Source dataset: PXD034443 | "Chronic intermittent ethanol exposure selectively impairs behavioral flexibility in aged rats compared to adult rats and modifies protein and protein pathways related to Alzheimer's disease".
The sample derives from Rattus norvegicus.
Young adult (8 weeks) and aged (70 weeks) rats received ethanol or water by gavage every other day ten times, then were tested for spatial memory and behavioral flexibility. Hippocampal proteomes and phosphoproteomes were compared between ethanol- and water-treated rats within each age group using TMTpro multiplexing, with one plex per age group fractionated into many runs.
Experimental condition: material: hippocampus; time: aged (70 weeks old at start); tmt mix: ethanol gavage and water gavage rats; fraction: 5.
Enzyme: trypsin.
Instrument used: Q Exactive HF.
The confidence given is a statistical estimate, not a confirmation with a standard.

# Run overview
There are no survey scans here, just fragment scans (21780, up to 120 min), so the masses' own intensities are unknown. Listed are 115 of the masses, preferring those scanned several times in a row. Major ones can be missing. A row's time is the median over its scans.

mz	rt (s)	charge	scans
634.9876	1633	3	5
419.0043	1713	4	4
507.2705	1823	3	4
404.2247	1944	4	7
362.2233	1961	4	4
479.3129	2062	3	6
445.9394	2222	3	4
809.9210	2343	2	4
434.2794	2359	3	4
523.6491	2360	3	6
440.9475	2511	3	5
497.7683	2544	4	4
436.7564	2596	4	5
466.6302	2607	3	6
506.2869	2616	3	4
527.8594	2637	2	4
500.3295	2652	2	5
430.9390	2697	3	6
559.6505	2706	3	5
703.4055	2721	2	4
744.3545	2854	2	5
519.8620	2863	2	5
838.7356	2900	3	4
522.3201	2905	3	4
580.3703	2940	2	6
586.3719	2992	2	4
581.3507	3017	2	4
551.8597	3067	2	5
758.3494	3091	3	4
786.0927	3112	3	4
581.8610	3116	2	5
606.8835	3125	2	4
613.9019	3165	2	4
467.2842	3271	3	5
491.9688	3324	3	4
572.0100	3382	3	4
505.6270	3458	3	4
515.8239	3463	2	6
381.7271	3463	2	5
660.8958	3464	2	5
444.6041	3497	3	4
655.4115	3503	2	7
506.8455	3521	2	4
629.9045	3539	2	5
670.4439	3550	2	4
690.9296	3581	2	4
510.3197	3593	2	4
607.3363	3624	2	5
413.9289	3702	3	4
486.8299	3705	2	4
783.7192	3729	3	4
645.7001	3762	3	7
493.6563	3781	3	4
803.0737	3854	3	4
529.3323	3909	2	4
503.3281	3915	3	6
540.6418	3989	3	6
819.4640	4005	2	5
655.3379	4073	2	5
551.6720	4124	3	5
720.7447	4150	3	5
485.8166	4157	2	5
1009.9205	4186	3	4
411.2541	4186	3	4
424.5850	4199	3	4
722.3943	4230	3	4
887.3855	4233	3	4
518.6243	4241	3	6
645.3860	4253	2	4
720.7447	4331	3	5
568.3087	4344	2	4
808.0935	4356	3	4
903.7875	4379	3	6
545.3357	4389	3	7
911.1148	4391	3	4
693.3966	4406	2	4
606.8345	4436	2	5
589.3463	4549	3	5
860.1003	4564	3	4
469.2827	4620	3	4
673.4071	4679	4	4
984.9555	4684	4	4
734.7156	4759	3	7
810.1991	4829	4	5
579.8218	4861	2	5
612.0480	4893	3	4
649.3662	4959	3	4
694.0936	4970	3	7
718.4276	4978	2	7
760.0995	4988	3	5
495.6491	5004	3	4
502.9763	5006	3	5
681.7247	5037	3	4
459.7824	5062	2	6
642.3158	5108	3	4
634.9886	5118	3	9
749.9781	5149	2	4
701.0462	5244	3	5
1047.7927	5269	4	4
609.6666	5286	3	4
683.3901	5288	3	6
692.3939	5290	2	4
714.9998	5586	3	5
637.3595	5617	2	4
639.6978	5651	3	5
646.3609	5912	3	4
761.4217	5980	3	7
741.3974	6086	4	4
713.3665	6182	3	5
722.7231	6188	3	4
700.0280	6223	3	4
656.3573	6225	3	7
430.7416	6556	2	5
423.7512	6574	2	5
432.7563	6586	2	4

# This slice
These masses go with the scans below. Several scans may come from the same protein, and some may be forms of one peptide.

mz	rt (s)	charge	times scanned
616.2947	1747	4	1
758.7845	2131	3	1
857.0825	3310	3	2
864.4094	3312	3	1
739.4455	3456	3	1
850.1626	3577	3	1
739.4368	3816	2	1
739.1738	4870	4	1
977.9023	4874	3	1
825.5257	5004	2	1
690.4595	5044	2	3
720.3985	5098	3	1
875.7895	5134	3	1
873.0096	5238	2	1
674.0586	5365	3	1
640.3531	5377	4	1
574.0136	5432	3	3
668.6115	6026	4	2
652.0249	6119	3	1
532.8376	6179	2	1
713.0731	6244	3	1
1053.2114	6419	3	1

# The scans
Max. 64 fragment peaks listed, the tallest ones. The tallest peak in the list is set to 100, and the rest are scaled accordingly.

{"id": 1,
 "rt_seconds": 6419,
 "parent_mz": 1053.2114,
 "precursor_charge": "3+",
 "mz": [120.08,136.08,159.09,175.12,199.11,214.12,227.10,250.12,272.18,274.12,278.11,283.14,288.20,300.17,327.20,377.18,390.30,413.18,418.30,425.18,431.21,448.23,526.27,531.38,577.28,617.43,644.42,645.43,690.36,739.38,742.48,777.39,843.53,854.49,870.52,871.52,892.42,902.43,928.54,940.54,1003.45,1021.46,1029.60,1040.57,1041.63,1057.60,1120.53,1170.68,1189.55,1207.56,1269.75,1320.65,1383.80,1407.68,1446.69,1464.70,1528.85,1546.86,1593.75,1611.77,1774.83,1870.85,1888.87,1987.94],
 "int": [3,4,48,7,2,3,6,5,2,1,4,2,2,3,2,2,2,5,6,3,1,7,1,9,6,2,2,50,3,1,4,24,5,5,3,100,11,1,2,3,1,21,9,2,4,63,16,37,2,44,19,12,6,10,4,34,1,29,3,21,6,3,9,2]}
Candidate: (+304.21)-LLNPEWLVNYFGSLSVEDSLEC(+57.02)LR (prob. 99%)
Protein: Clathrin heavy chain 1 (Cltc, P11442)
Peaks accounted for: imm. F 120.08, imm. Y 136.08, imm. W 159.09, y1 175.12, internal PE-CO 199.11, internal VN 214.12, internal PE 227.10, internal NY-CO 250.12, internal WL-CO 272.18, internal NY 278.11, y2 288.20, internal WL 300.17, internal LVN 327.20, internal VNY 377.18, a1 390.30, internal PEW 413.18, b1 418.30, internal NYF 425.18, y3-NH3 431.21, y3 448.23, internal PEWL 526.27, b2 531.38, y4 577.28, a3 617.43, b3 645.43, y5 690.36, internal PEWLVN 739.38, b4 742.48, y6 777.39, a5 843.53, b5-NH3 854.49, b5 871.52, y7 892.42, y8-H2O 1003.45, y8 1021.46, a6 1029.60, b6-NH3 1040.57, b6 1057.60, y9 1120.53, b7 1170.68, y10-H2O 1189.55, y10 1207.56, b8 1269.75, y11 1320.65, b9 1383.80, y12 1407.68, y13-H2O 1446.69, y13 1464.70, b10-H2O 1528.85, b10 1546.86, y14-H2O 1593.75, y14 1611.77, y15 1774.83, y16-H2O 1870.85, y16 1888.87, y17 1987.94

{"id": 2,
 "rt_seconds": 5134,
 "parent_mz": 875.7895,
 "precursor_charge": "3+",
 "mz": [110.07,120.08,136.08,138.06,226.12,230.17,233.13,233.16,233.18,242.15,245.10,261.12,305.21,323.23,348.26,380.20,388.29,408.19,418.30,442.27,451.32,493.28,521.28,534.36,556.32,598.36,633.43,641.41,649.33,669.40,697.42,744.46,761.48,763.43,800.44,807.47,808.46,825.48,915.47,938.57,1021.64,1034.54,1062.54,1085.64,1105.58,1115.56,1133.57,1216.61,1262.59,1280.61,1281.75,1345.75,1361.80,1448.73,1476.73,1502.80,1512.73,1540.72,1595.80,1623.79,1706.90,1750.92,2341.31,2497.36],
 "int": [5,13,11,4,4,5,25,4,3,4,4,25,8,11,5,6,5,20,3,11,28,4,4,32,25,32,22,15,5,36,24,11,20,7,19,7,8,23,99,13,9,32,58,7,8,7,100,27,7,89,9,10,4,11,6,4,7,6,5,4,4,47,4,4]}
Candidate: (+304.21)-HNIMDFAM(+15.99)PYFIQVM(+15.99)K(+304.21) (prob. 99%)
Protein: Clathrin heavy chain 1 (Cltc, P11442)
Peaks accounted for: imm. H 110.07, imm. F 120.08, imm. Y 136.08, internal PY-CO 233.13, internal IQ 242.15, internal M(+15.99)P 245.10, internal PY 261.12, tag ion 305.21, internal PYF 408.19, b1 442.27, y1 451.32, internal PYFI 521.28, y2-CH4SO 534.36, b2 556.32, y2 598.36, y3-CH4SO 633.43, a3 641.41, internal PYFIQ 649.33, b3 669.40, y3 697.42, y4-CH4SO 761.48, b4 800.44, y4-H2O 807.47, y4-NH3 808.46, y4 825.48, b5 915.47, y5 938.57, y6-CH4SO 1021.64, a6 1034.54, b6 1062.54, y6 1085.64, a7 1105.58, b7-H2O 1115.56, b7 1133.57, b8-CH4SO 1216.61, b8-H2O 1262.59, b8 1280.61, y8-CH4SO 1281.75, y8 1345.75, b10-CH4SO 1476.73, a10 1512.73, b10 1540.72, b11-CH4SO 1623.79

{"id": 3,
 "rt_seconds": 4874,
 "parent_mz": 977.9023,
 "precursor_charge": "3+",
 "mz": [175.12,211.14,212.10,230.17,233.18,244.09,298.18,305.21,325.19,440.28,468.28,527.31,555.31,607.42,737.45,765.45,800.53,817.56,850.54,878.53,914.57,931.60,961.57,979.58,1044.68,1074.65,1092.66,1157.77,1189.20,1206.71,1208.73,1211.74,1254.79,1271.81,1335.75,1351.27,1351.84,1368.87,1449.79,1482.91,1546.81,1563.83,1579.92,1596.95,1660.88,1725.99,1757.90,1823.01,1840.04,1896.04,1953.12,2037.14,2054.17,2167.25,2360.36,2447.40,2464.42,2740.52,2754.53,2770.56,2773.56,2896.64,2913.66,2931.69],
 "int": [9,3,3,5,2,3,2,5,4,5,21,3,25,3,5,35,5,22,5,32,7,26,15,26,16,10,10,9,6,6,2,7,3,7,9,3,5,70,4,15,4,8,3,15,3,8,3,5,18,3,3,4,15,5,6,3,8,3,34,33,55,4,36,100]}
Candidate: (+304.21)-YSPLITINENNPNLINPIK(+304.21)R (prob. 99%)
Protein: NADH-ubiquinone oxidoreductase chain 5 (Mt-nd5, P11661)
Peaks accounted for: y1 175.12, internal PL 211.14, internal NP 212.10, internal NE 244.09, internal SPL 298.18, tag ion 305.21, internal PNL 325.19, a1 440.28, b1 468.28, a2 527.31, b2 555.31, y2 607.42, a4 737.45, b4 765.45, y4-NH3 800.53, y4 817.56, a5 850.54, b5 878.53, y5-NH3 914.57, y5 931.60, b6-H2O 961.57, b6 979.58, y6 1044.68, b7-H2O 1074.65, b7 1092.66, y7 1157.77, y18^2+ 1189.20, b8 1206.71, y8-NH3 1254.79, y8 1271.81, b9 1335.75, y9-NH3 1351.84, y9 1368.87, b10 1449.79, y10 1482.91, b11-NH3 1546.81, b11 1563.83, y11-NH3 1579.92, y11 1596.95, b12 1660.88, y12 1725.99, b13-NH3 1757.90, y13-NH3 1823.01, y13 1840.04, y14 1953.12, y15-NH3 2037.14, y15 2054.17, y16 2167.25, y18-NH3 2360.36, y19-NH3 2447.40, y19 2464.42, precursor 2931.69

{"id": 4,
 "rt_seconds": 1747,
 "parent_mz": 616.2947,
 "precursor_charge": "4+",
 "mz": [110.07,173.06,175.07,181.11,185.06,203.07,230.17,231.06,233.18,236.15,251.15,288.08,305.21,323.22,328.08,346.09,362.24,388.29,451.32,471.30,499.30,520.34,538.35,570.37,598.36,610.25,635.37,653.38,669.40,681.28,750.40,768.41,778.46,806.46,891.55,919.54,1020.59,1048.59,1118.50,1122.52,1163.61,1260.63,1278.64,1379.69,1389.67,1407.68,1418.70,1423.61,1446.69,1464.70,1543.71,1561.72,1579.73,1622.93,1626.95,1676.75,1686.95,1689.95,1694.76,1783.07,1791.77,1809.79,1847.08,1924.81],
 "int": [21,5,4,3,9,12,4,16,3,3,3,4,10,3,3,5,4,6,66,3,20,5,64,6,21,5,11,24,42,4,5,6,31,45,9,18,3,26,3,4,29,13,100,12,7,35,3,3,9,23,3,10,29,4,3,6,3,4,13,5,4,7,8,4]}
Candidate: (+304.21)-GHVAHLEDDEGDDDDSK(+304.21) (prob. 99%)
Protein: Mitogen-activated protein kinase kinase kinase kinase 3 (Map4k3, Q924I2)
Peaks accounted for: imm. H 110.07, internal GD 173.06, internal DS-CO 175.07, internal DS-H2O 185.06, internal DS 203.07, internal DD 231.06, internal HL 251.15, internal GDD 288.08, tag ion 305.21, internal DDD 346.09, b1 362.24, y1 451.32, a2 471.30, b2 499.30, y2-H2O 520.34, y2 538.35, a3 570.37, b3 598.36, y3-H2O 635.37, y3 653.38, b4 669.40, y4-H2O 750.40, y4 768.41, a5 778.46, b5 806.46, a6 891.55, b6 919.54, a7 1020.59, b7 1048.59, b8 1163.61, b9-H2O 1260.63, b9 1278.64, a10 1379.69, b10-H2O 1389.67, b10 1407.68, b11-H2O 1446.69, b11 1464.70, b12-H2O 1561.72, b12 1579.73, b13-H2O 1676.75, b13 1694.76, b14-H2O 1791.77, b14 1809.79, b15 1924.81

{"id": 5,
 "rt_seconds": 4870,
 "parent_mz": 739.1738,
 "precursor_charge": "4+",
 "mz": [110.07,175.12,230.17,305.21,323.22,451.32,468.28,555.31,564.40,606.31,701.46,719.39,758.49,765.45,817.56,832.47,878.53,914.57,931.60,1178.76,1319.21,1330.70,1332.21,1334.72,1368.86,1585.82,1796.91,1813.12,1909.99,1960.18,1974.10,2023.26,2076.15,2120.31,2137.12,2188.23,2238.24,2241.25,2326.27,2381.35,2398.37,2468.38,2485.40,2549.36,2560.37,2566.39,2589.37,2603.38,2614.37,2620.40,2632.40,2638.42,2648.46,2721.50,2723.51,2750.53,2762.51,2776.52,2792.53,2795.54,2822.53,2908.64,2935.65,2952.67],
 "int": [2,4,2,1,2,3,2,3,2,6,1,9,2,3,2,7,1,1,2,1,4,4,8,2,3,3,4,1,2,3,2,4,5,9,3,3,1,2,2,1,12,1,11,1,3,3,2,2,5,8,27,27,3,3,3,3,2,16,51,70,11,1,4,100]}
Candidate: (+304.21)-YSPLITINENNPNLINPIK(+304.21)R plus a sodium ion in place of a proton (+21.982 Da), site not determined (prob. 40%); alternatively other (prob. 60%)
Protein: NADH-ubiquinone oxidoreductase chain 5 (Mt-nd5, P11661), if the peptide is right
Peaks accounted for: y1 175.12, tag ion 305.21, b1 468.28, b2 555.31, b4 765.45, y4 817.56, b5 878.53, y5-NH3 914.57, y5 931.60, y9 1368.86, b11 1585.82, b13 1796.91, b14 1909.99, y15 2076.15, b16 2137.12, y18-H2O 2381.35, y19-H2O 2468.38

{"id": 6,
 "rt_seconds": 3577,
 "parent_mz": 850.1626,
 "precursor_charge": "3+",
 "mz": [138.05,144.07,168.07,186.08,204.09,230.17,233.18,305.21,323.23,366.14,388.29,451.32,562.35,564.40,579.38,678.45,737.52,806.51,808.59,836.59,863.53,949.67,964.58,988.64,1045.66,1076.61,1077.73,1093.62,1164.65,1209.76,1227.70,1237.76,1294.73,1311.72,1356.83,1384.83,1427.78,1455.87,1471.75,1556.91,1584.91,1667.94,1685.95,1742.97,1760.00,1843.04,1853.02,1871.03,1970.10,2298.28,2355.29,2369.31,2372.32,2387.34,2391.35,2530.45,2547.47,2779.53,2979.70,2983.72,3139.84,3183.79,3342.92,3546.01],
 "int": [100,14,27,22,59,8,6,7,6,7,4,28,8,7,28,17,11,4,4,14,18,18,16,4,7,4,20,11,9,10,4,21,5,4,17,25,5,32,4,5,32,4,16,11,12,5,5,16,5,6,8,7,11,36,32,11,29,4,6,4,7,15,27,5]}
Candidate: (+304.21)-K(+304.21)VIQC(+57.02)FAETGQVQK(+304.21) (prob. 99%)
Protein: Clathrin heavy chain 1 (Cltc, P11442)
Peaks accounted for: tag ion 305.21, y1 451.32, y2-NH3 562.35, y2 579.38, y3 678.45, b1 737.52, y4 806.51, a2 808.59, b2 836.59, y5 863.53, b3 949.67, y6 964.58, b4 1077.73, y7 1093.62, y8 1164.65, a5 1209.76, b5 1237.76, y9 1311.72, a6 1356.83, b6 1384.83, b7 1455.87, y10 1471.75, a8 1556.91, b8 1584.91, b9-H2O 1667.94, b9 1685.95, b10 1742.97, a11 1843.04, b11-H2O 1853.02, b11 1871.03, b12 1970.10

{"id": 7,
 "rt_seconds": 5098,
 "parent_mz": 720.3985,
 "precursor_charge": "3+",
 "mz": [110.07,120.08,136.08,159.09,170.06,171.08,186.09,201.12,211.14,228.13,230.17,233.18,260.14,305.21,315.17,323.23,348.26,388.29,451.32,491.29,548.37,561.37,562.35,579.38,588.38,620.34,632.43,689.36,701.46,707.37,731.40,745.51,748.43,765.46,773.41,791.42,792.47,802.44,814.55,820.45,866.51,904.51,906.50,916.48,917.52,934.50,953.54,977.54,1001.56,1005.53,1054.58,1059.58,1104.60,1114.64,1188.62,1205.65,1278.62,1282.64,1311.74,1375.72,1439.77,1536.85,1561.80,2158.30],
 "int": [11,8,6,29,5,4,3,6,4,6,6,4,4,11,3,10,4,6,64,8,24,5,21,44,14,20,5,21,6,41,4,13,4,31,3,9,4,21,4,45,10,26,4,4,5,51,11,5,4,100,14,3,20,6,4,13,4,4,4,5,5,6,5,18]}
Candidate: (+304.21)-WESLNAVTSTWQK(+304.21) via the M+1 peak (prob. 99%)
Protein: Utrophin (Utrn, G3V7L1)
Peaks accounted for: imm. W 159.09, internal NA 186.09, internal SL 201.12, internal LN 228.13, tag ion 305.21, internal SLN 315.17, y1 451.32, b1 491.29, y2-H2O 561.37, y2-NH3 562.35, y2 579.38, b2 620.34, b3-H2O 689.36, b3 707.37, y3-NH3 748.43, y3 765.46, b4-H2O 802.44, b4 820.45, y4 866.51, a5 906.50, b5-H2O 916.48, b5 934.50, y5 953.54, a6 977.54, b6 1005.53, y6 1054.58, b7 1104.60, b8-NH3 1188.62, b8 1205.65, b10-H2O 1375.72, b11-H2O 1561.80

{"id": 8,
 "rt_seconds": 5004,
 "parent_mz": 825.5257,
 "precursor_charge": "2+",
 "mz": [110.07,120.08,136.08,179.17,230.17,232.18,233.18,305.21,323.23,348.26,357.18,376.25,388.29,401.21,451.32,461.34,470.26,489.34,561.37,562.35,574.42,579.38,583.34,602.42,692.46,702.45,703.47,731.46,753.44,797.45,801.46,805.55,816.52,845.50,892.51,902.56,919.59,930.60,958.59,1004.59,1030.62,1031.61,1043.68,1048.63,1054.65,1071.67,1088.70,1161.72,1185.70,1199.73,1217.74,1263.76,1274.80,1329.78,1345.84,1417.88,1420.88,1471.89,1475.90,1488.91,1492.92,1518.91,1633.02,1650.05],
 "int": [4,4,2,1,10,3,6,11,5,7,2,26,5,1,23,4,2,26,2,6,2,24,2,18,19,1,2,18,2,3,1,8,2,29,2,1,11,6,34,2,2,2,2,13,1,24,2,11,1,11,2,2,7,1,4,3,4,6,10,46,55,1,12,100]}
Candidate: (+304.21)-AIIENLIQK(+304.21) (prob. 99%)
Protein: Carboxypeptidase D (Cpd, Q9JHW1)
Peaks accounted for: tag ion 305.21, a1 348.26, internal IEN 357.18, b1 376.25, y1 451.32, a2 461.34, internal IIEN 470.26, b2 489.34, y2-H2O 561.37, y2-NH3 562.35, a3 574.42, y2 579.38, b3 602.42, y3 692.46, a4 703.47, b4 731.46, y4 805.55, precursor-H2O^2+ 816.52, b5 845.50, y5-NH3 902.56, y5 919.59, a6 930.60, b6 958.59, y6-H2O 1030.62, y6-NH3 1031.61, a7 1043.68, y6 1048.63, b7-NH3 1054.65, b7 1071.67, y7 1161.72, b8 1199.73, y8 1274.80, precursor 1650.05

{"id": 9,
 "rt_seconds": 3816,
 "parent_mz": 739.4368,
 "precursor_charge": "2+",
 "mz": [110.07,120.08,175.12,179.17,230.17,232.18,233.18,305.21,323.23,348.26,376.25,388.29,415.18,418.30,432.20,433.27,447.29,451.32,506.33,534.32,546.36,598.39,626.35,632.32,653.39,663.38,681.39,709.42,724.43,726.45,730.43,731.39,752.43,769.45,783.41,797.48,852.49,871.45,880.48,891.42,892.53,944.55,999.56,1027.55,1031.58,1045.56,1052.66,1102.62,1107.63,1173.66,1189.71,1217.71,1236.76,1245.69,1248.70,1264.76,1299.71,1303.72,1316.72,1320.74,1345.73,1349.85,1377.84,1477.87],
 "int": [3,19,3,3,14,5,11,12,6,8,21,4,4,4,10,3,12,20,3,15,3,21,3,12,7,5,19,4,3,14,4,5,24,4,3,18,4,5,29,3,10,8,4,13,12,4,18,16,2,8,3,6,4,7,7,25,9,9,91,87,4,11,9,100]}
Candidate: (+304.21)-AASFAQFK(+304.21) (prob. 99%)
Protein: Clathrin heavy chain 1 (Cltc, P11442)
Peaks accounted for: imm. F 120.08, tag ion 305.21, a1 348.26, b1 376.25, b2 447.29, y1 451.32, a3 506.33, b3 534.32, y2 598.39, a4 653.39, b4-H2O 663.38, b4 681.39, y3-NH3 709.42, a5 724.43, y3 726.45, precursor-H2O^2+ 730.43, b5 752.43, y4 797.48, a6 852.49, b6 880.48, y5 944.55, a7 999.56, b7 1027.55, y6 1031.58, y7 1102.62, precursor 1477.87

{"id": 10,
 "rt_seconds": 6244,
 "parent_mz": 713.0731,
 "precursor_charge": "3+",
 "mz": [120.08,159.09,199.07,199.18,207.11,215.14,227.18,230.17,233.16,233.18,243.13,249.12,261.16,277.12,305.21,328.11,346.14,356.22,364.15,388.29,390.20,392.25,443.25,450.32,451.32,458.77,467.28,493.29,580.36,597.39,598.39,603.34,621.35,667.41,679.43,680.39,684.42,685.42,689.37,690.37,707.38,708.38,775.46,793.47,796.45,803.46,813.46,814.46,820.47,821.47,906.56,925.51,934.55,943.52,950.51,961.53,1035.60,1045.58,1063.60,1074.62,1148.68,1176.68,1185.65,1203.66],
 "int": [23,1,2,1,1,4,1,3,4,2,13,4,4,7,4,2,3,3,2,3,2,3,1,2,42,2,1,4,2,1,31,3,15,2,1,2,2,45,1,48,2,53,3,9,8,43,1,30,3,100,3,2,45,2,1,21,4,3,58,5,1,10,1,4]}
Candidate: (+304.21)-STQSLIELFESFK(+304.21) (prob. 99%)
Protein: Clathrin heavy chain 1 (Cltc, P11442)
Peaks accounted for: imm. F 120.08, internal LI-CO 199.18, internal IE-CO 215.14, internal LI 227.18, internal LF-CO 233.16, internal IE 243.13, internal FE-CO 249.12, internal LF 261.16, internal FE 277.12, tag ion 305.21, internal FES-H2O 346.14, internal LIE 356.22, internal FES 364.15, internal ELF 390.20, b1 392.25, internal SLIE 443.25, y1 451.32, b2 493.29, y2 598.39, b3-H2O 603.34, b3 621.35, y3-H2O 667.41, a4 680.39, y3 685.42, b4-H2O 690.37, b4 708.38, a5 793.47, y4-H2O 796.45, b5-H2O 803.46, y4 814.46, b5 821.47, a6 906.56, b6 934.55, y5-H2O 943.52, y5 961.53, a7 1035.60, b7-H2O 1045.58, b7 1063.60, y6 1074.62, a8 1148.68, b8 1176.68, y7-H2O 1185.65, y7 1203.66

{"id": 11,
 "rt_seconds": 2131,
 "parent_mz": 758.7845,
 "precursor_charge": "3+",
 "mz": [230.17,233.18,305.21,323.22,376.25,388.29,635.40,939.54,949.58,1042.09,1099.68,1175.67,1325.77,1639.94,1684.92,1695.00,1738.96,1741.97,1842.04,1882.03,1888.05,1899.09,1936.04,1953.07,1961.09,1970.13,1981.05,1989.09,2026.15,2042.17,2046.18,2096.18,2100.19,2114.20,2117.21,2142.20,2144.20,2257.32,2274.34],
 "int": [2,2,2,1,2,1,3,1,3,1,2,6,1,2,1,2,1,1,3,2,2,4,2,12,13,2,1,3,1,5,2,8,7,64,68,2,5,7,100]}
Candidate: (+304.21)-AGFSK(+304.21)PEASRPSK(+304.21) (prob. 90%)
Protein: NADH:ubiquinone oxidoreductase subunit V3 (Ndufv3, G3V644)
Peaks accounted for: tag ion 305.21, b1 376.25, y3 635.40, y6 949.58, b5 1099.68, y8 1175.67, b7 1325.77, b10 1639.94, y10 1695.00, y12 1899.09, precursor 2274.34

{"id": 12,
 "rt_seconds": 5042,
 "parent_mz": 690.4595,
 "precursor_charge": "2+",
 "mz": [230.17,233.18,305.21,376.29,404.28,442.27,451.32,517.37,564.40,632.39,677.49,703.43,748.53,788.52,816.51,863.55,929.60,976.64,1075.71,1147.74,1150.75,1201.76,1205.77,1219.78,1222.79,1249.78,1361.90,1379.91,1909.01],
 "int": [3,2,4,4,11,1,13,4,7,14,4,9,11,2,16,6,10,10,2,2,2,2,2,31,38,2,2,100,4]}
Candidate: (+304.21)-VLDALIK(+304.21) (prob. 90%); alternatively (+304.21)-VIDALLK(+304.21) (prob. 10%)
Leucine and isoleucine cannot be told apart here.
Protein: Succinate dehydrogenase [ubiquinone] iron-sulfur subunit, mitochondrial (Sdhb, P21913)
Fragments explained for the leading candidate: tag ion 305.21, a1 376.29, b1 404.28, y1 451.32, b2 517.37, y2 564.40, b3 632.39, y3 677.49, b4 703.43, y4 748.53, a5 788.52, b5 816.51, y5 863.55, b6 929.60, y6 976.64, precursor 1379.91

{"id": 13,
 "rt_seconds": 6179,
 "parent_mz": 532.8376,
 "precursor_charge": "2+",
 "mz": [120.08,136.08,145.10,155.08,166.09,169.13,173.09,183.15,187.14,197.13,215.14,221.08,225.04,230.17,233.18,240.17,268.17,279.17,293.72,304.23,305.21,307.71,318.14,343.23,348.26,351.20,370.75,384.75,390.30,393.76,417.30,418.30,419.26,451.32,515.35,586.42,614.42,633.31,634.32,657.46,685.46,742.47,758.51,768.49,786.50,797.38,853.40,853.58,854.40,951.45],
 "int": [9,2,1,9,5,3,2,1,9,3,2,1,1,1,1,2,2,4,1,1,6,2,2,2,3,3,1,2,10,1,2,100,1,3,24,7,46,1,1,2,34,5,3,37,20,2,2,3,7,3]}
Candidate: (+304.21)-LPVATIF (prob. 99%)
Protein: Glycogen [starch] synthase, muscle (Gys1, A2RRU1)
Peaks accounted for: imm. F 120.08, internal AT-CO 145.10, internal AT-H2O 155.08, y1 166.09, internal PV-CO 169.13, internal AT 173.09, internal TI-CO 187.14, internal PV 197.13, internal TI 215.14, internal PVA 268.17, y2 279.17, tag ion 305.21, a1 390.30, b1 418.30, b2 515.35, a3 586.42, b3 614.42, a4 657.46, b4 685.46, a5 758.51, b5-H2O 768.49, b5 786.50

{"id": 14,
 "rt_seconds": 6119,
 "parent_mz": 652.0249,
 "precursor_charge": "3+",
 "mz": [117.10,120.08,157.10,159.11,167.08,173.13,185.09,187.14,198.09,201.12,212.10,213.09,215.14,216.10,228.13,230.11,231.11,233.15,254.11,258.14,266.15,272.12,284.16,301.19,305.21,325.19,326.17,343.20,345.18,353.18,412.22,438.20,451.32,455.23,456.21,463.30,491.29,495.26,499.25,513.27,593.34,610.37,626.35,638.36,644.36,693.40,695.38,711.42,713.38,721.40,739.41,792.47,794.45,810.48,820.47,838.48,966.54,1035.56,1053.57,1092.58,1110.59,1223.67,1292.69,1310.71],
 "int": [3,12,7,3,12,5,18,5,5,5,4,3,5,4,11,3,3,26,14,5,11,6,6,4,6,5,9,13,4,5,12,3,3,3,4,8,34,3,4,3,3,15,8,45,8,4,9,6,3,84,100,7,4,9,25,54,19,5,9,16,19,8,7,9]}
Candidate: (+304.21)-WFTVQSGLSPSVQTL (prob. 99%)
Protein: Tectonin beta-propeller repeat-containing protein 1 (Tecpr1, Q3ZBA0)
Peaks accounted for: imm. F 120.08, internal SP-CO 157.10, internal SP-H2O 167.08, internal TV-CO 173.13, internal SP 185.09, internal QS-H2O 198.09, internal TV 201.12, internal QT-H2O 212.10, y2-H2O 215.14, internal QS 216.10, internal VQ 228.13, internal QT 230.11, y2 233.15, internal SGL 258.14, internal PSV-H2O 266.15, internal PSV 284.16, tag ion 305.21, y3-H2O 343.20, internal SGLS 345.18, internal PSVQ 412.22, a1 463.30, b1 491.29, internal PSVQT 513.27, a2 610.37, y6-H2O 626.35, b2 638.36, y6 644.36, a3 711.42, y7-H2O 713.38, b3-H2O 721.40, b3 739.41, a4 810.48, b4-H2O 820.47, b4 838.48, b5 966.54, b6-H2O 1035.56, b6 1053.57, b7-H2O 1092.58, b7 1110.59, b8 1223.67, b9-H2O 1292.69, b9 1310.71

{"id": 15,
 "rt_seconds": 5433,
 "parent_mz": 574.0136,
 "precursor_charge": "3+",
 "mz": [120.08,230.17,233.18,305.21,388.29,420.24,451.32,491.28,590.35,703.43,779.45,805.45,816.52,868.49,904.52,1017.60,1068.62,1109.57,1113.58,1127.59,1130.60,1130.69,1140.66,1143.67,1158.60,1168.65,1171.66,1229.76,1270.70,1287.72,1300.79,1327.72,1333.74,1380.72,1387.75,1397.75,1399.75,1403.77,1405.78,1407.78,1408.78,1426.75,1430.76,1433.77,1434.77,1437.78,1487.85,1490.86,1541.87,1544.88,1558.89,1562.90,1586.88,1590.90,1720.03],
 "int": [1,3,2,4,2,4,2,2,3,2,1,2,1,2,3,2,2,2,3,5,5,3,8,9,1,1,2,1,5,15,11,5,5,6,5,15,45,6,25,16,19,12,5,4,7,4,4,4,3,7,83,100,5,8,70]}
Candidate: (+304.21)-WVLGTRLRASTR (prob. 30%); alternatively other (prob. 70%)
Protein: Sidoreflexin (Sfxn5, A0A8I6AB65), if the peptide is right
Peaks accounted for: y5 590.35, y6 703.43, b6 1017.60, b7 1130.69, y11 1229.76

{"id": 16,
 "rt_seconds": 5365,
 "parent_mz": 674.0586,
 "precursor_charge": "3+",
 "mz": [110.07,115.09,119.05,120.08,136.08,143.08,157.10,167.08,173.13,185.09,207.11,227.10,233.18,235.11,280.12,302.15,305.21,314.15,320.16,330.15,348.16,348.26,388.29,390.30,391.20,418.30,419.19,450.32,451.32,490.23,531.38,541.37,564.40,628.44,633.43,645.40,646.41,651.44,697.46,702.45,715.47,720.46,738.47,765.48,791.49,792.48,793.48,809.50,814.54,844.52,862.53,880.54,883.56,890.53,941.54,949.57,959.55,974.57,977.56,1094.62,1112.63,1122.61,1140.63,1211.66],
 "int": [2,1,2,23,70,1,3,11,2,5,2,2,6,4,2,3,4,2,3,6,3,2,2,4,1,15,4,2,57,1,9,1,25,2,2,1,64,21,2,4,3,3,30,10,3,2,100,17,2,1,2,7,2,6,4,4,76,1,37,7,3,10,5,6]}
Candidate: (+304.21)-LIDFPSYAASSIK(+304.21) (prob. 99%)
Protein: a variant or close relative of NADH-ubiquinone oxidoreductase chain 5 (Mt-nd5, P11661)
Peaks accounted for: internal AA-CO 115.09, imm. F 120.08, imm. Y 136.08, internal AA 143.08, internal PS-CO 157.10, internal PS-H2O 167.08, internal PS 185.09, internal YA-CO 207.11, internal YA 235.11, tag ion 305.21, internal PSY-H2O 330.15, internal PSY 348.16, a1 390.30, b1 418.30, internal PSYA 419.19, y1 451.32, internal PSYAA 490.23, b2 531.38, y2 564.40, y3-H2O 633.43, b3 646.41, y3 651.44, y4-H2O 720.46, y4 738.47, a4 765.48, y5-H2O 791.49, y5-NH3 792.48, b4 793.48, y5 809.50, y6-H2O 862.53, y6 880.54, b5 890.53, a6 949.57, b6-H2O 959.55, b6 977.56, y8-H2O 1112.63, b7-H2O 1122.61, b7 1140.63, b8 1211.66

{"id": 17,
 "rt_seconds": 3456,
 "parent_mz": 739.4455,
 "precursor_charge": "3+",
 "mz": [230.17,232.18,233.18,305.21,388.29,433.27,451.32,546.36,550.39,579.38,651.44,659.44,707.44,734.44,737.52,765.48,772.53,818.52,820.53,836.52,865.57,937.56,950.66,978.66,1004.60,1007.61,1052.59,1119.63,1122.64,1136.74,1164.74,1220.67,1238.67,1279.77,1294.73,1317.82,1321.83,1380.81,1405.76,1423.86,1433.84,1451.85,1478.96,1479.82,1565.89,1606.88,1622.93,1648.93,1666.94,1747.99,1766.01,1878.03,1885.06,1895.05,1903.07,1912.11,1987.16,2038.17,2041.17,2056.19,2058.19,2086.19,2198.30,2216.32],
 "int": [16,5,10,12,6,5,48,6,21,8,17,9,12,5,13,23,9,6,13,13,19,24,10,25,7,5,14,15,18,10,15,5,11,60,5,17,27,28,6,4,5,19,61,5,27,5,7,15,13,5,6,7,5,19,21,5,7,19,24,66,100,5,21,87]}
Candidate: (+304.21)-K(+304.21)QLWDTANTVK(+304.21) (prob. 99%)
Protein: Glycogen [starch] synthase, muscle (Gys1, A2RRU1)
Peaks accounted for: tag ion 305.21, y1 451.32, y2 550.39, y3 651.44, b1 737.52, y4 765.48, y5 836.52, b2 865.57, y6 937.56, a3 950.66, b3 978.66, y7 1052.59, a4 1136.74, b4 1164.74, y8 1238.67, b5 1279.77, b6 1380.81, a7 1423.86, b7-H2O 1433.84, b7 1451.85, y10 1479.82, b8 1565.89, b9-H2O 1648.93, b9 1666.94, b10-H2O 1747.99, b10 1766.01, precursor 2216.32

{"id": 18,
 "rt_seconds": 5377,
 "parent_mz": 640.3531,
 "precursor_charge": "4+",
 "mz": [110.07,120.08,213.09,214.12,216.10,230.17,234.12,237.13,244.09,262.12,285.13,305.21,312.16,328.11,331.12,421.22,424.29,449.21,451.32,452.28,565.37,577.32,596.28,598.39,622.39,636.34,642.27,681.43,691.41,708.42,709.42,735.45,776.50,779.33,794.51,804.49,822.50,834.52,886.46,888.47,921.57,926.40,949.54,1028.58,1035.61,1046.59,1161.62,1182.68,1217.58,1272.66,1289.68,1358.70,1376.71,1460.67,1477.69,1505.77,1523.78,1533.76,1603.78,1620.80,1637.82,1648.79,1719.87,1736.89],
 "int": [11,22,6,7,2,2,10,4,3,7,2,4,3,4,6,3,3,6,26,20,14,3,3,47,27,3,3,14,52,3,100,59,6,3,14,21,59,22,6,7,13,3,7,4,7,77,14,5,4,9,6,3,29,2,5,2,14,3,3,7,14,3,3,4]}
Candidate: (+304.21)-FLGSIVNFSQDPDVHFK(+304.21) (prob. 99%)
Protein: Clathrin heavy chain 1 (Cltc, P11442)
Peaks accounted for: imm. H 110.07, imm. F 120.08, internal DP 213.09, internal VN 214.12, internal SQ 216.10, internal NF-CO 234.12, internal VH 237.13, internal QD 244.09, internal NF 262.12, internal HF 285.13, tag ion 305.21, internal PDV 312.16, internal DPD 328.11, internal SQD 331.12, a1 424.29, internal PDVH 449.21, y1 451.32, b1 452.28, b2 565.37, internal PDVHF 596.28, y2 598.39, b3 622.39, y8-H2O^2+ 636.34, a4 681.43, b4-H2O 691.41, b4 709.42, y3 735.45, a5 794.51, b5-H2O 804.49, b5 822.50, y4 834.52, b6 921.57, y5 949.54, y6-H2O 1028.58, b7 1035.61, y6 1046.59, y7 1161.62, b8 1182.68, y8-NH3 1272.66, y8 1289.68, y9-H2O 1358.70, y9 1376.71, y10-H2O 1505.77, y10 1523.78, y11-NH3 1620.80, y11 1637.82, y12-NH3 1719.87, y12 1736.89

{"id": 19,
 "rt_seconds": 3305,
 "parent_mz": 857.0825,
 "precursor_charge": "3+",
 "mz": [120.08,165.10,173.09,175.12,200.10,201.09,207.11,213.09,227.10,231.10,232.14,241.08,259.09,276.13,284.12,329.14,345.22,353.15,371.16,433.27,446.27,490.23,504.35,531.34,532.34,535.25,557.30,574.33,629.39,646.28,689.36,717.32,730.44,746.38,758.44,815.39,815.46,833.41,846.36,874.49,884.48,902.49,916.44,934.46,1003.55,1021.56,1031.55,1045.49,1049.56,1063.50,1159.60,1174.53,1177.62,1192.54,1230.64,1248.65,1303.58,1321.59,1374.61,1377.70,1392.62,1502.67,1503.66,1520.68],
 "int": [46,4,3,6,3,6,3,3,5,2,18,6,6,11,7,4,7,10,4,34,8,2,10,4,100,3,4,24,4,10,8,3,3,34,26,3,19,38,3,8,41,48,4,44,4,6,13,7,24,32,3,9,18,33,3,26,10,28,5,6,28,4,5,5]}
Candidate: (+304.21)-QVPEGSFQAEEETSGDQTLGR (prob. 99%)
Protein: NADH:ubiquinone oxidoreductase subunit V3 (Ndufv3, G3V644)
Peaks accounted for: imm. F 120.08, internal AE-CO 173.09, y1 175.12, internal QA 200.10, internal AE 201.09, internal ET-H2O 213.09, internal PE 227.10, internal ET 231.10, y2 232.14, internal EE-H2O 241.08, internal EE 259.09, internal FQ 276.13, internal PEG 284.12, internal QAE 329.14, y3 345.22, internal PEGS 371.16, b1 433.27, y4 446.27, a2 504.35, b2 532.34, y5-NH3 557.30, y5 574.33, b3 629.39, internal PEGSFQ 646.28, y6 689.36, a4 730.44, y7 746.38, b4 758.44, y8-H2O 815.39, b5 815.46, y8 833.41, a6 874.49, b6-H2O 884.48, b6 902.49, y9-H2O 916.44, y9 934.46, a7 1021.56, b7-H2O 1031.55, y10-H2O 1045.49, b7 1049.56, y10 1063.50, b8-H2O 1159.60, y11-H2O 1174.53, b8 1177.62, y11 1192.54, b9-H2O 1230.64, b9 1248.65, y12-H2O 1303.58, y12 1321.59, y13-H2O 1374.61, b10 1377.70, y13 1392.62, y14-H2O 1502.67, y14-NH3 1503.66, y14 1520.68

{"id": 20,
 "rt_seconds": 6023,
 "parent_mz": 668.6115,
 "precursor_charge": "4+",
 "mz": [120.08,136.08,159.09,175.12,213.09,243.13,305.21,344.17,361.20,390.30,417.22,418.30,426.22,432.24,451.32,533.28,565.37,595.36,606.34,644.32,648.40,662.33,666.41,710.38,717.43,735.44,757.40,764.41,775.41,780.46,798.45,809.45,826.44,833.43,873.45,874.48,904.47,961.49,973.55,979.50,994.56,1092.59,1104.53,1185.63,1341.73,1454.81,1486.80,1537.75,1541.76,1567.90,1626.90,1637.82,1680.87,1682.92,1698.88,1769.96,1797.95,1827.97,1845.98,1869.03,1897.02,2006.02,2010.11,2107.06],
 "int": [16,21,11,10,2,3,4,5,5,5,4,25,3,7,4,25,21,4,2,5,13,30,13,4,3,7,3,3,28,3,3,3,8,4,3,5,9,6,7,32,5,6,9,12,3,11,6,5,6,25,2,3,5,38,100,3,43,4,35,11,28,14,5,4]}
Candidate: (+304.21)-LFTC(+57.02)YDLLRPDVVLETAWR (prob. 99%)
Protein: Clathrin heavy chain 1 (Cltc, P11442)
Peaks accounted for: imm. F 120.08, imm. Y 136.08, imm. W 159.09, y1 175.12, internal PD 213.09, internal LE 243.13, tag ion 305.21, y2-NH3 344.17, y2 361.20, a1 390.30, b1 418.30, y3 432.24, y4 533.28, b2 565.37, y5-H2O 644.32, b3-H2O 648.40, y5 662.33, b3 666.41, y6-H2O 757.40, y6 775.41, a4 798.45, b4 826.44, y7 874.48, y8 973.55, b6 1104.53, y10 1185.63, y11 1341.73, y12 1454.81, b9 1486.80, y13 1567.90, b11-H2O 1680.87, y14 1682.92, b11 1698.88, a12 1769.96, b12 1797.95, y15-H2O 1827.97, y15 1845.98, a13 1869.03, b13 1897.02, y16 2006.02, b14 2010.11, y17 2107.06

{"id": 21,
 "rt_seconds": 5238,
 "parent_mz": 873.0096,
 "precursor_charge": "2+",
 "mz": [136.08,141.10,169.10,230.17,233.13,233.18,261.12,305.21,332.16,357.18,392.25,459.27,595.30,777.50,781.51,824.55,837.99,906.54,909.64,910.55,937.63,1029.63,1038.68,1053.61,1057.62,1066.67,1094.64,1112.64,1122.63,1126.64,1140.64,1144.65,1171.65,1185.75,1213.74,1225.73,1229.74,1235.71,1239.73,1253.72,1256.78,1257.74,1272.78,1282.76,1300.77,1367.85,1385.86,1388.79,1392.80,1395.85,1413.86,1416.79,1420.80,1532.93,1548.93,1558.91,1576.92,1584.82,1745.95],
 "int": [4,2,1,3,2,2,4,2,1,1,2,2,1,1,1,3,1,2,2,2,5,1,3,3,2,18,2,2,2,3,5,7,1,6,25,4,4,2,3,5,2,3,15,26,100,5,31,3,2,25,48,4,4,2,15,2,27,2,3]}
Candidate: unidentified

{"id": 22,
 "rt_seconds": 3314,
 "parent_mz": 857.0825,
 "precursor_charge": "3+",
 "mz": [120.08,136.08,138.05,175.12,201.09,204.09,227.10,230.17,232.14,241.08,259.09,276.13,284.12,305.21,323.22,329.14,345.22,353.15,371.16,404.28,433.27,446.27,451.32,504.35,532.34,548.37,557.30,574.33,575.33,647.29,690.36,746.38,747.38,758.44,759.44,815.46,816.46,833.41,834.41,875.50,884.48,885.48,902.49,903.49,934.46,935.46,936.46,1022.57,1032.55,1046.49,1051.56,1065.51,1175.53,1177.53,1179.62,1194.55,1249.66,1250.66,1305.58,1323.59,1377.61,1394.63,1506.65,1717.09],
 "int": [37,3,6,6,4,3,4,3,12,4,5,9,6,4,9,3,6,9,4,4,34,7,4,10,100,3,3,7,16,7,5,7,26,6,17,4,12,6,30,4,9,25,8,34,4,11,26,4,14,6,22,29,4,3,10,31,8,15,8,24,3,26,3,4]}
The same precursor as scan 19 and at about the same time. Recurring here: that scan's y1, y2, y3, y4, y5, y7, y8 and y9.
Candidate: (+304.21)-QVPEGSFQAEEETSGDQTLGR (prob. 99%)
Protein: NADH:ubiquinone oxidoreductase subunit V3 (Ndufv3, G3V644)
Peaks accounted for: imm. F 120.08, y1 175.12, y2 232.14, internal PEG 284.12, tag ion 305.21, internal QAE 329.14, y3 345.22, internal PEGS 371.16, b1 433.27, y4 446.27, a2 504.35, b2 532.34, y5-NH3 557.30, y5 574.33, y7 746.38, b4 758.44, b5 815.46, y8 833.41, b6-H2O 884.48, b6 902.49, y9 934.46

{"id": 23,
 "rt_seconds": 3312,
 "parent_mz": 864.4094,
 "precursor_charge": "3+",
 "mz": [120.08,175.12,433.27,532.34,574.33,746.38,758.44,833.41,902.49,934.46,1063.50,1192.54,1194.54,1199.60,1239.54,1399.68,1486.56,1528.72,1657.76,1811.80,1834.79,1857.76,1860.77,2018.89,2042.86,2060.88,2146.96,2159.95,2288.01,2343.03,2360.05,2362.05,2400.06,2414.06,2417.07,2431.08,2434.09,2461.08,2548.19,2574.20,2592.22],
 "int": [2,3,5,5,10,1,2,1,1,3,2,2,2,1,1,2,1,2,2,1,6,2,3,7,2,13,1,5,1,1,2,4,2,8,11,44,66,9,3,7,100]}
Relative to scan 19, the neutral mass is about 21.98 Da heavier. Shared peaks include scan 19's b6, y1, y5, y7, y8, y9, y10 and y11. Shifted by that mass: that scan's b10 to 1399.68.
Candidate: (+304.21)-QVPEGSFQAEEETSGDQTLGR, carrying a sodium ion in place of a proton (+21.982 Da) at an undetermined site (prob. 90%)
Protein: NADH:ubiquinone oxidoreductase subunit V3 (Ndufv3, G3V644)
Peaks accounted for: imm. F 120.08, y1 175.12, b1 433.27, b2 532.34, y5 574.33, y7 746.38, b4 758.44, y8 833.41, b6 902.49, y9 934.46, y10 1063.50, y11 1192.54, b10 1399.68, b11 1528.72, b12 1657.76, y19-NH3 2042.86, b20-NH3 2400.06

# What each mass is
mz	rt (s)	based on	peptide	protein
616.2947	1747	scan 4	(+304.21)-GHVAHLEDDEGDDDDSK(+304.21)	Map4k3
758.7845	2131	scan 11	(+304.21)-AGFSK(+304.21)PEASRPSK(+304.21)	Ndufv3
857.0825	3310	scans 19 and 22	(+304.21)-QVPEGSFQAEEETSGDQTLGR	Ndufv3
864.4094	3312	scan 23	(+304.21)-QVPEGSFQAEEETSGDQTLGR with a sodium ion in place of a proton (+21.982 Da) (unlocalised)	Ndufv3
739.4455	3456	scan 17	(+304.21)-K(+304.21)QLWDTANTVK(+304.21)	Gys1
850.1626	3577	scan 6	(+304.21)-K(+304.21)VIQC(+57.02)FAETGQVQK(+304.21)	Cltc
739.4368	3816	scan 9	(+304.21)-AASFAQFK(+304.21)	Cltc
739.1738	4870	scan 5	(+304.21)-YSPLITINENNPNLINPIK(+304.21)R, carrying a sodium ion in place of a proton (+21.982 Da) at an undetermined site (only a guess)	Mt-nd5, if the peptide is right
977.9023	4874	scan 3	(+304.21)-YSPLITINENNPNLINPIK(+304.21)R	Mt-nd5
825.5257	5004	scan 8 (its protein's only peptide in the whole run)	(+304.21)-AIIENLIQK(+304.21)	Cpd (rests on one peptide)
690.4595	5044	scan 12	(+304.21)-VLDALIK(+304.21)	Sdhb
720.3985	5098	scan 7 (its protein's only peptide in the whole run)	(+304.21)-WESLNAVTSTWQK(+304.21) via the M+1 peak	Utrn (rests on one peptide)
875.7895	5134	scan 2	(+304.21)-HNIMDFAM(+15.99)PYFIQVM(+15.99)K(+304.21)	Cltc
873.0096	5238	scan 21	unassigned	-
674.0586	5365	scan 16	(+304.21)-LIDFPSYAASSIK(+304.21)	a variant or close relative of Mt-nd5
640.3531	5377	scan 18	(+304.21)-FLGSIVNFSQDPDVHFK(+304.21)	Cltc
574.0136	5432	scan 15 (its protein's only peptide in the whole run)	(+304.21)-WVLGTRLRASTR (only a guess)	Sfxn5, if the peptide is right (rests on one peptide)
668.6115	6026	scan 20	(+304.21)-LFTC(+57.02)YDLLRPDVVLETAWR	Cltc
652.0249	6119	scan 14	(+304.21)-WFTVQSGLSPSVQTL	Tecpr1
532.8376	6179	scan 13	(+304.21)-LPVATIF	Gys1
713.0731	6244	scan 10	(+304.21)-STQSLIELFESFK(+304.21)	Cltc
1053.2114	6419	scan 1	(+304.21)-LLNPEWLVNYFGSLSVEDSLEC(+57.02)LR	Cltc

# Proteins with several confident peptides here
- Scans 1, 2, 6, 9, 10, 18 and 20: 7 peptides of Clathrin heavy chain 1 (Cltc, P11442). These scans cover residues 198-205, 487-500, 645-668, 694-706, 714-730 and 1570-1604 of its 1675 residues.
- Scans 3 and 16: 2 peptides of NADH-ubiquinone oxidoreductase chain 5 (Mt-nd5, P11661) or of its close relatives. Scan 5 may belong here too.
- Scans 11, 19, 22 and 23: 2 peptides of NADH:ubiquinone oxidoreductase subunit V3 (Ndufv3, G3V644). These scans cover residues 173-185 and 339-359 of its 458 residues.
- Scans 13 and 17: 2 peptides of Glycogen [starch] synthase, muscle (Gys1, A2RRU1). These scans cover residues 196-202 and 387-397 of its 738 residues.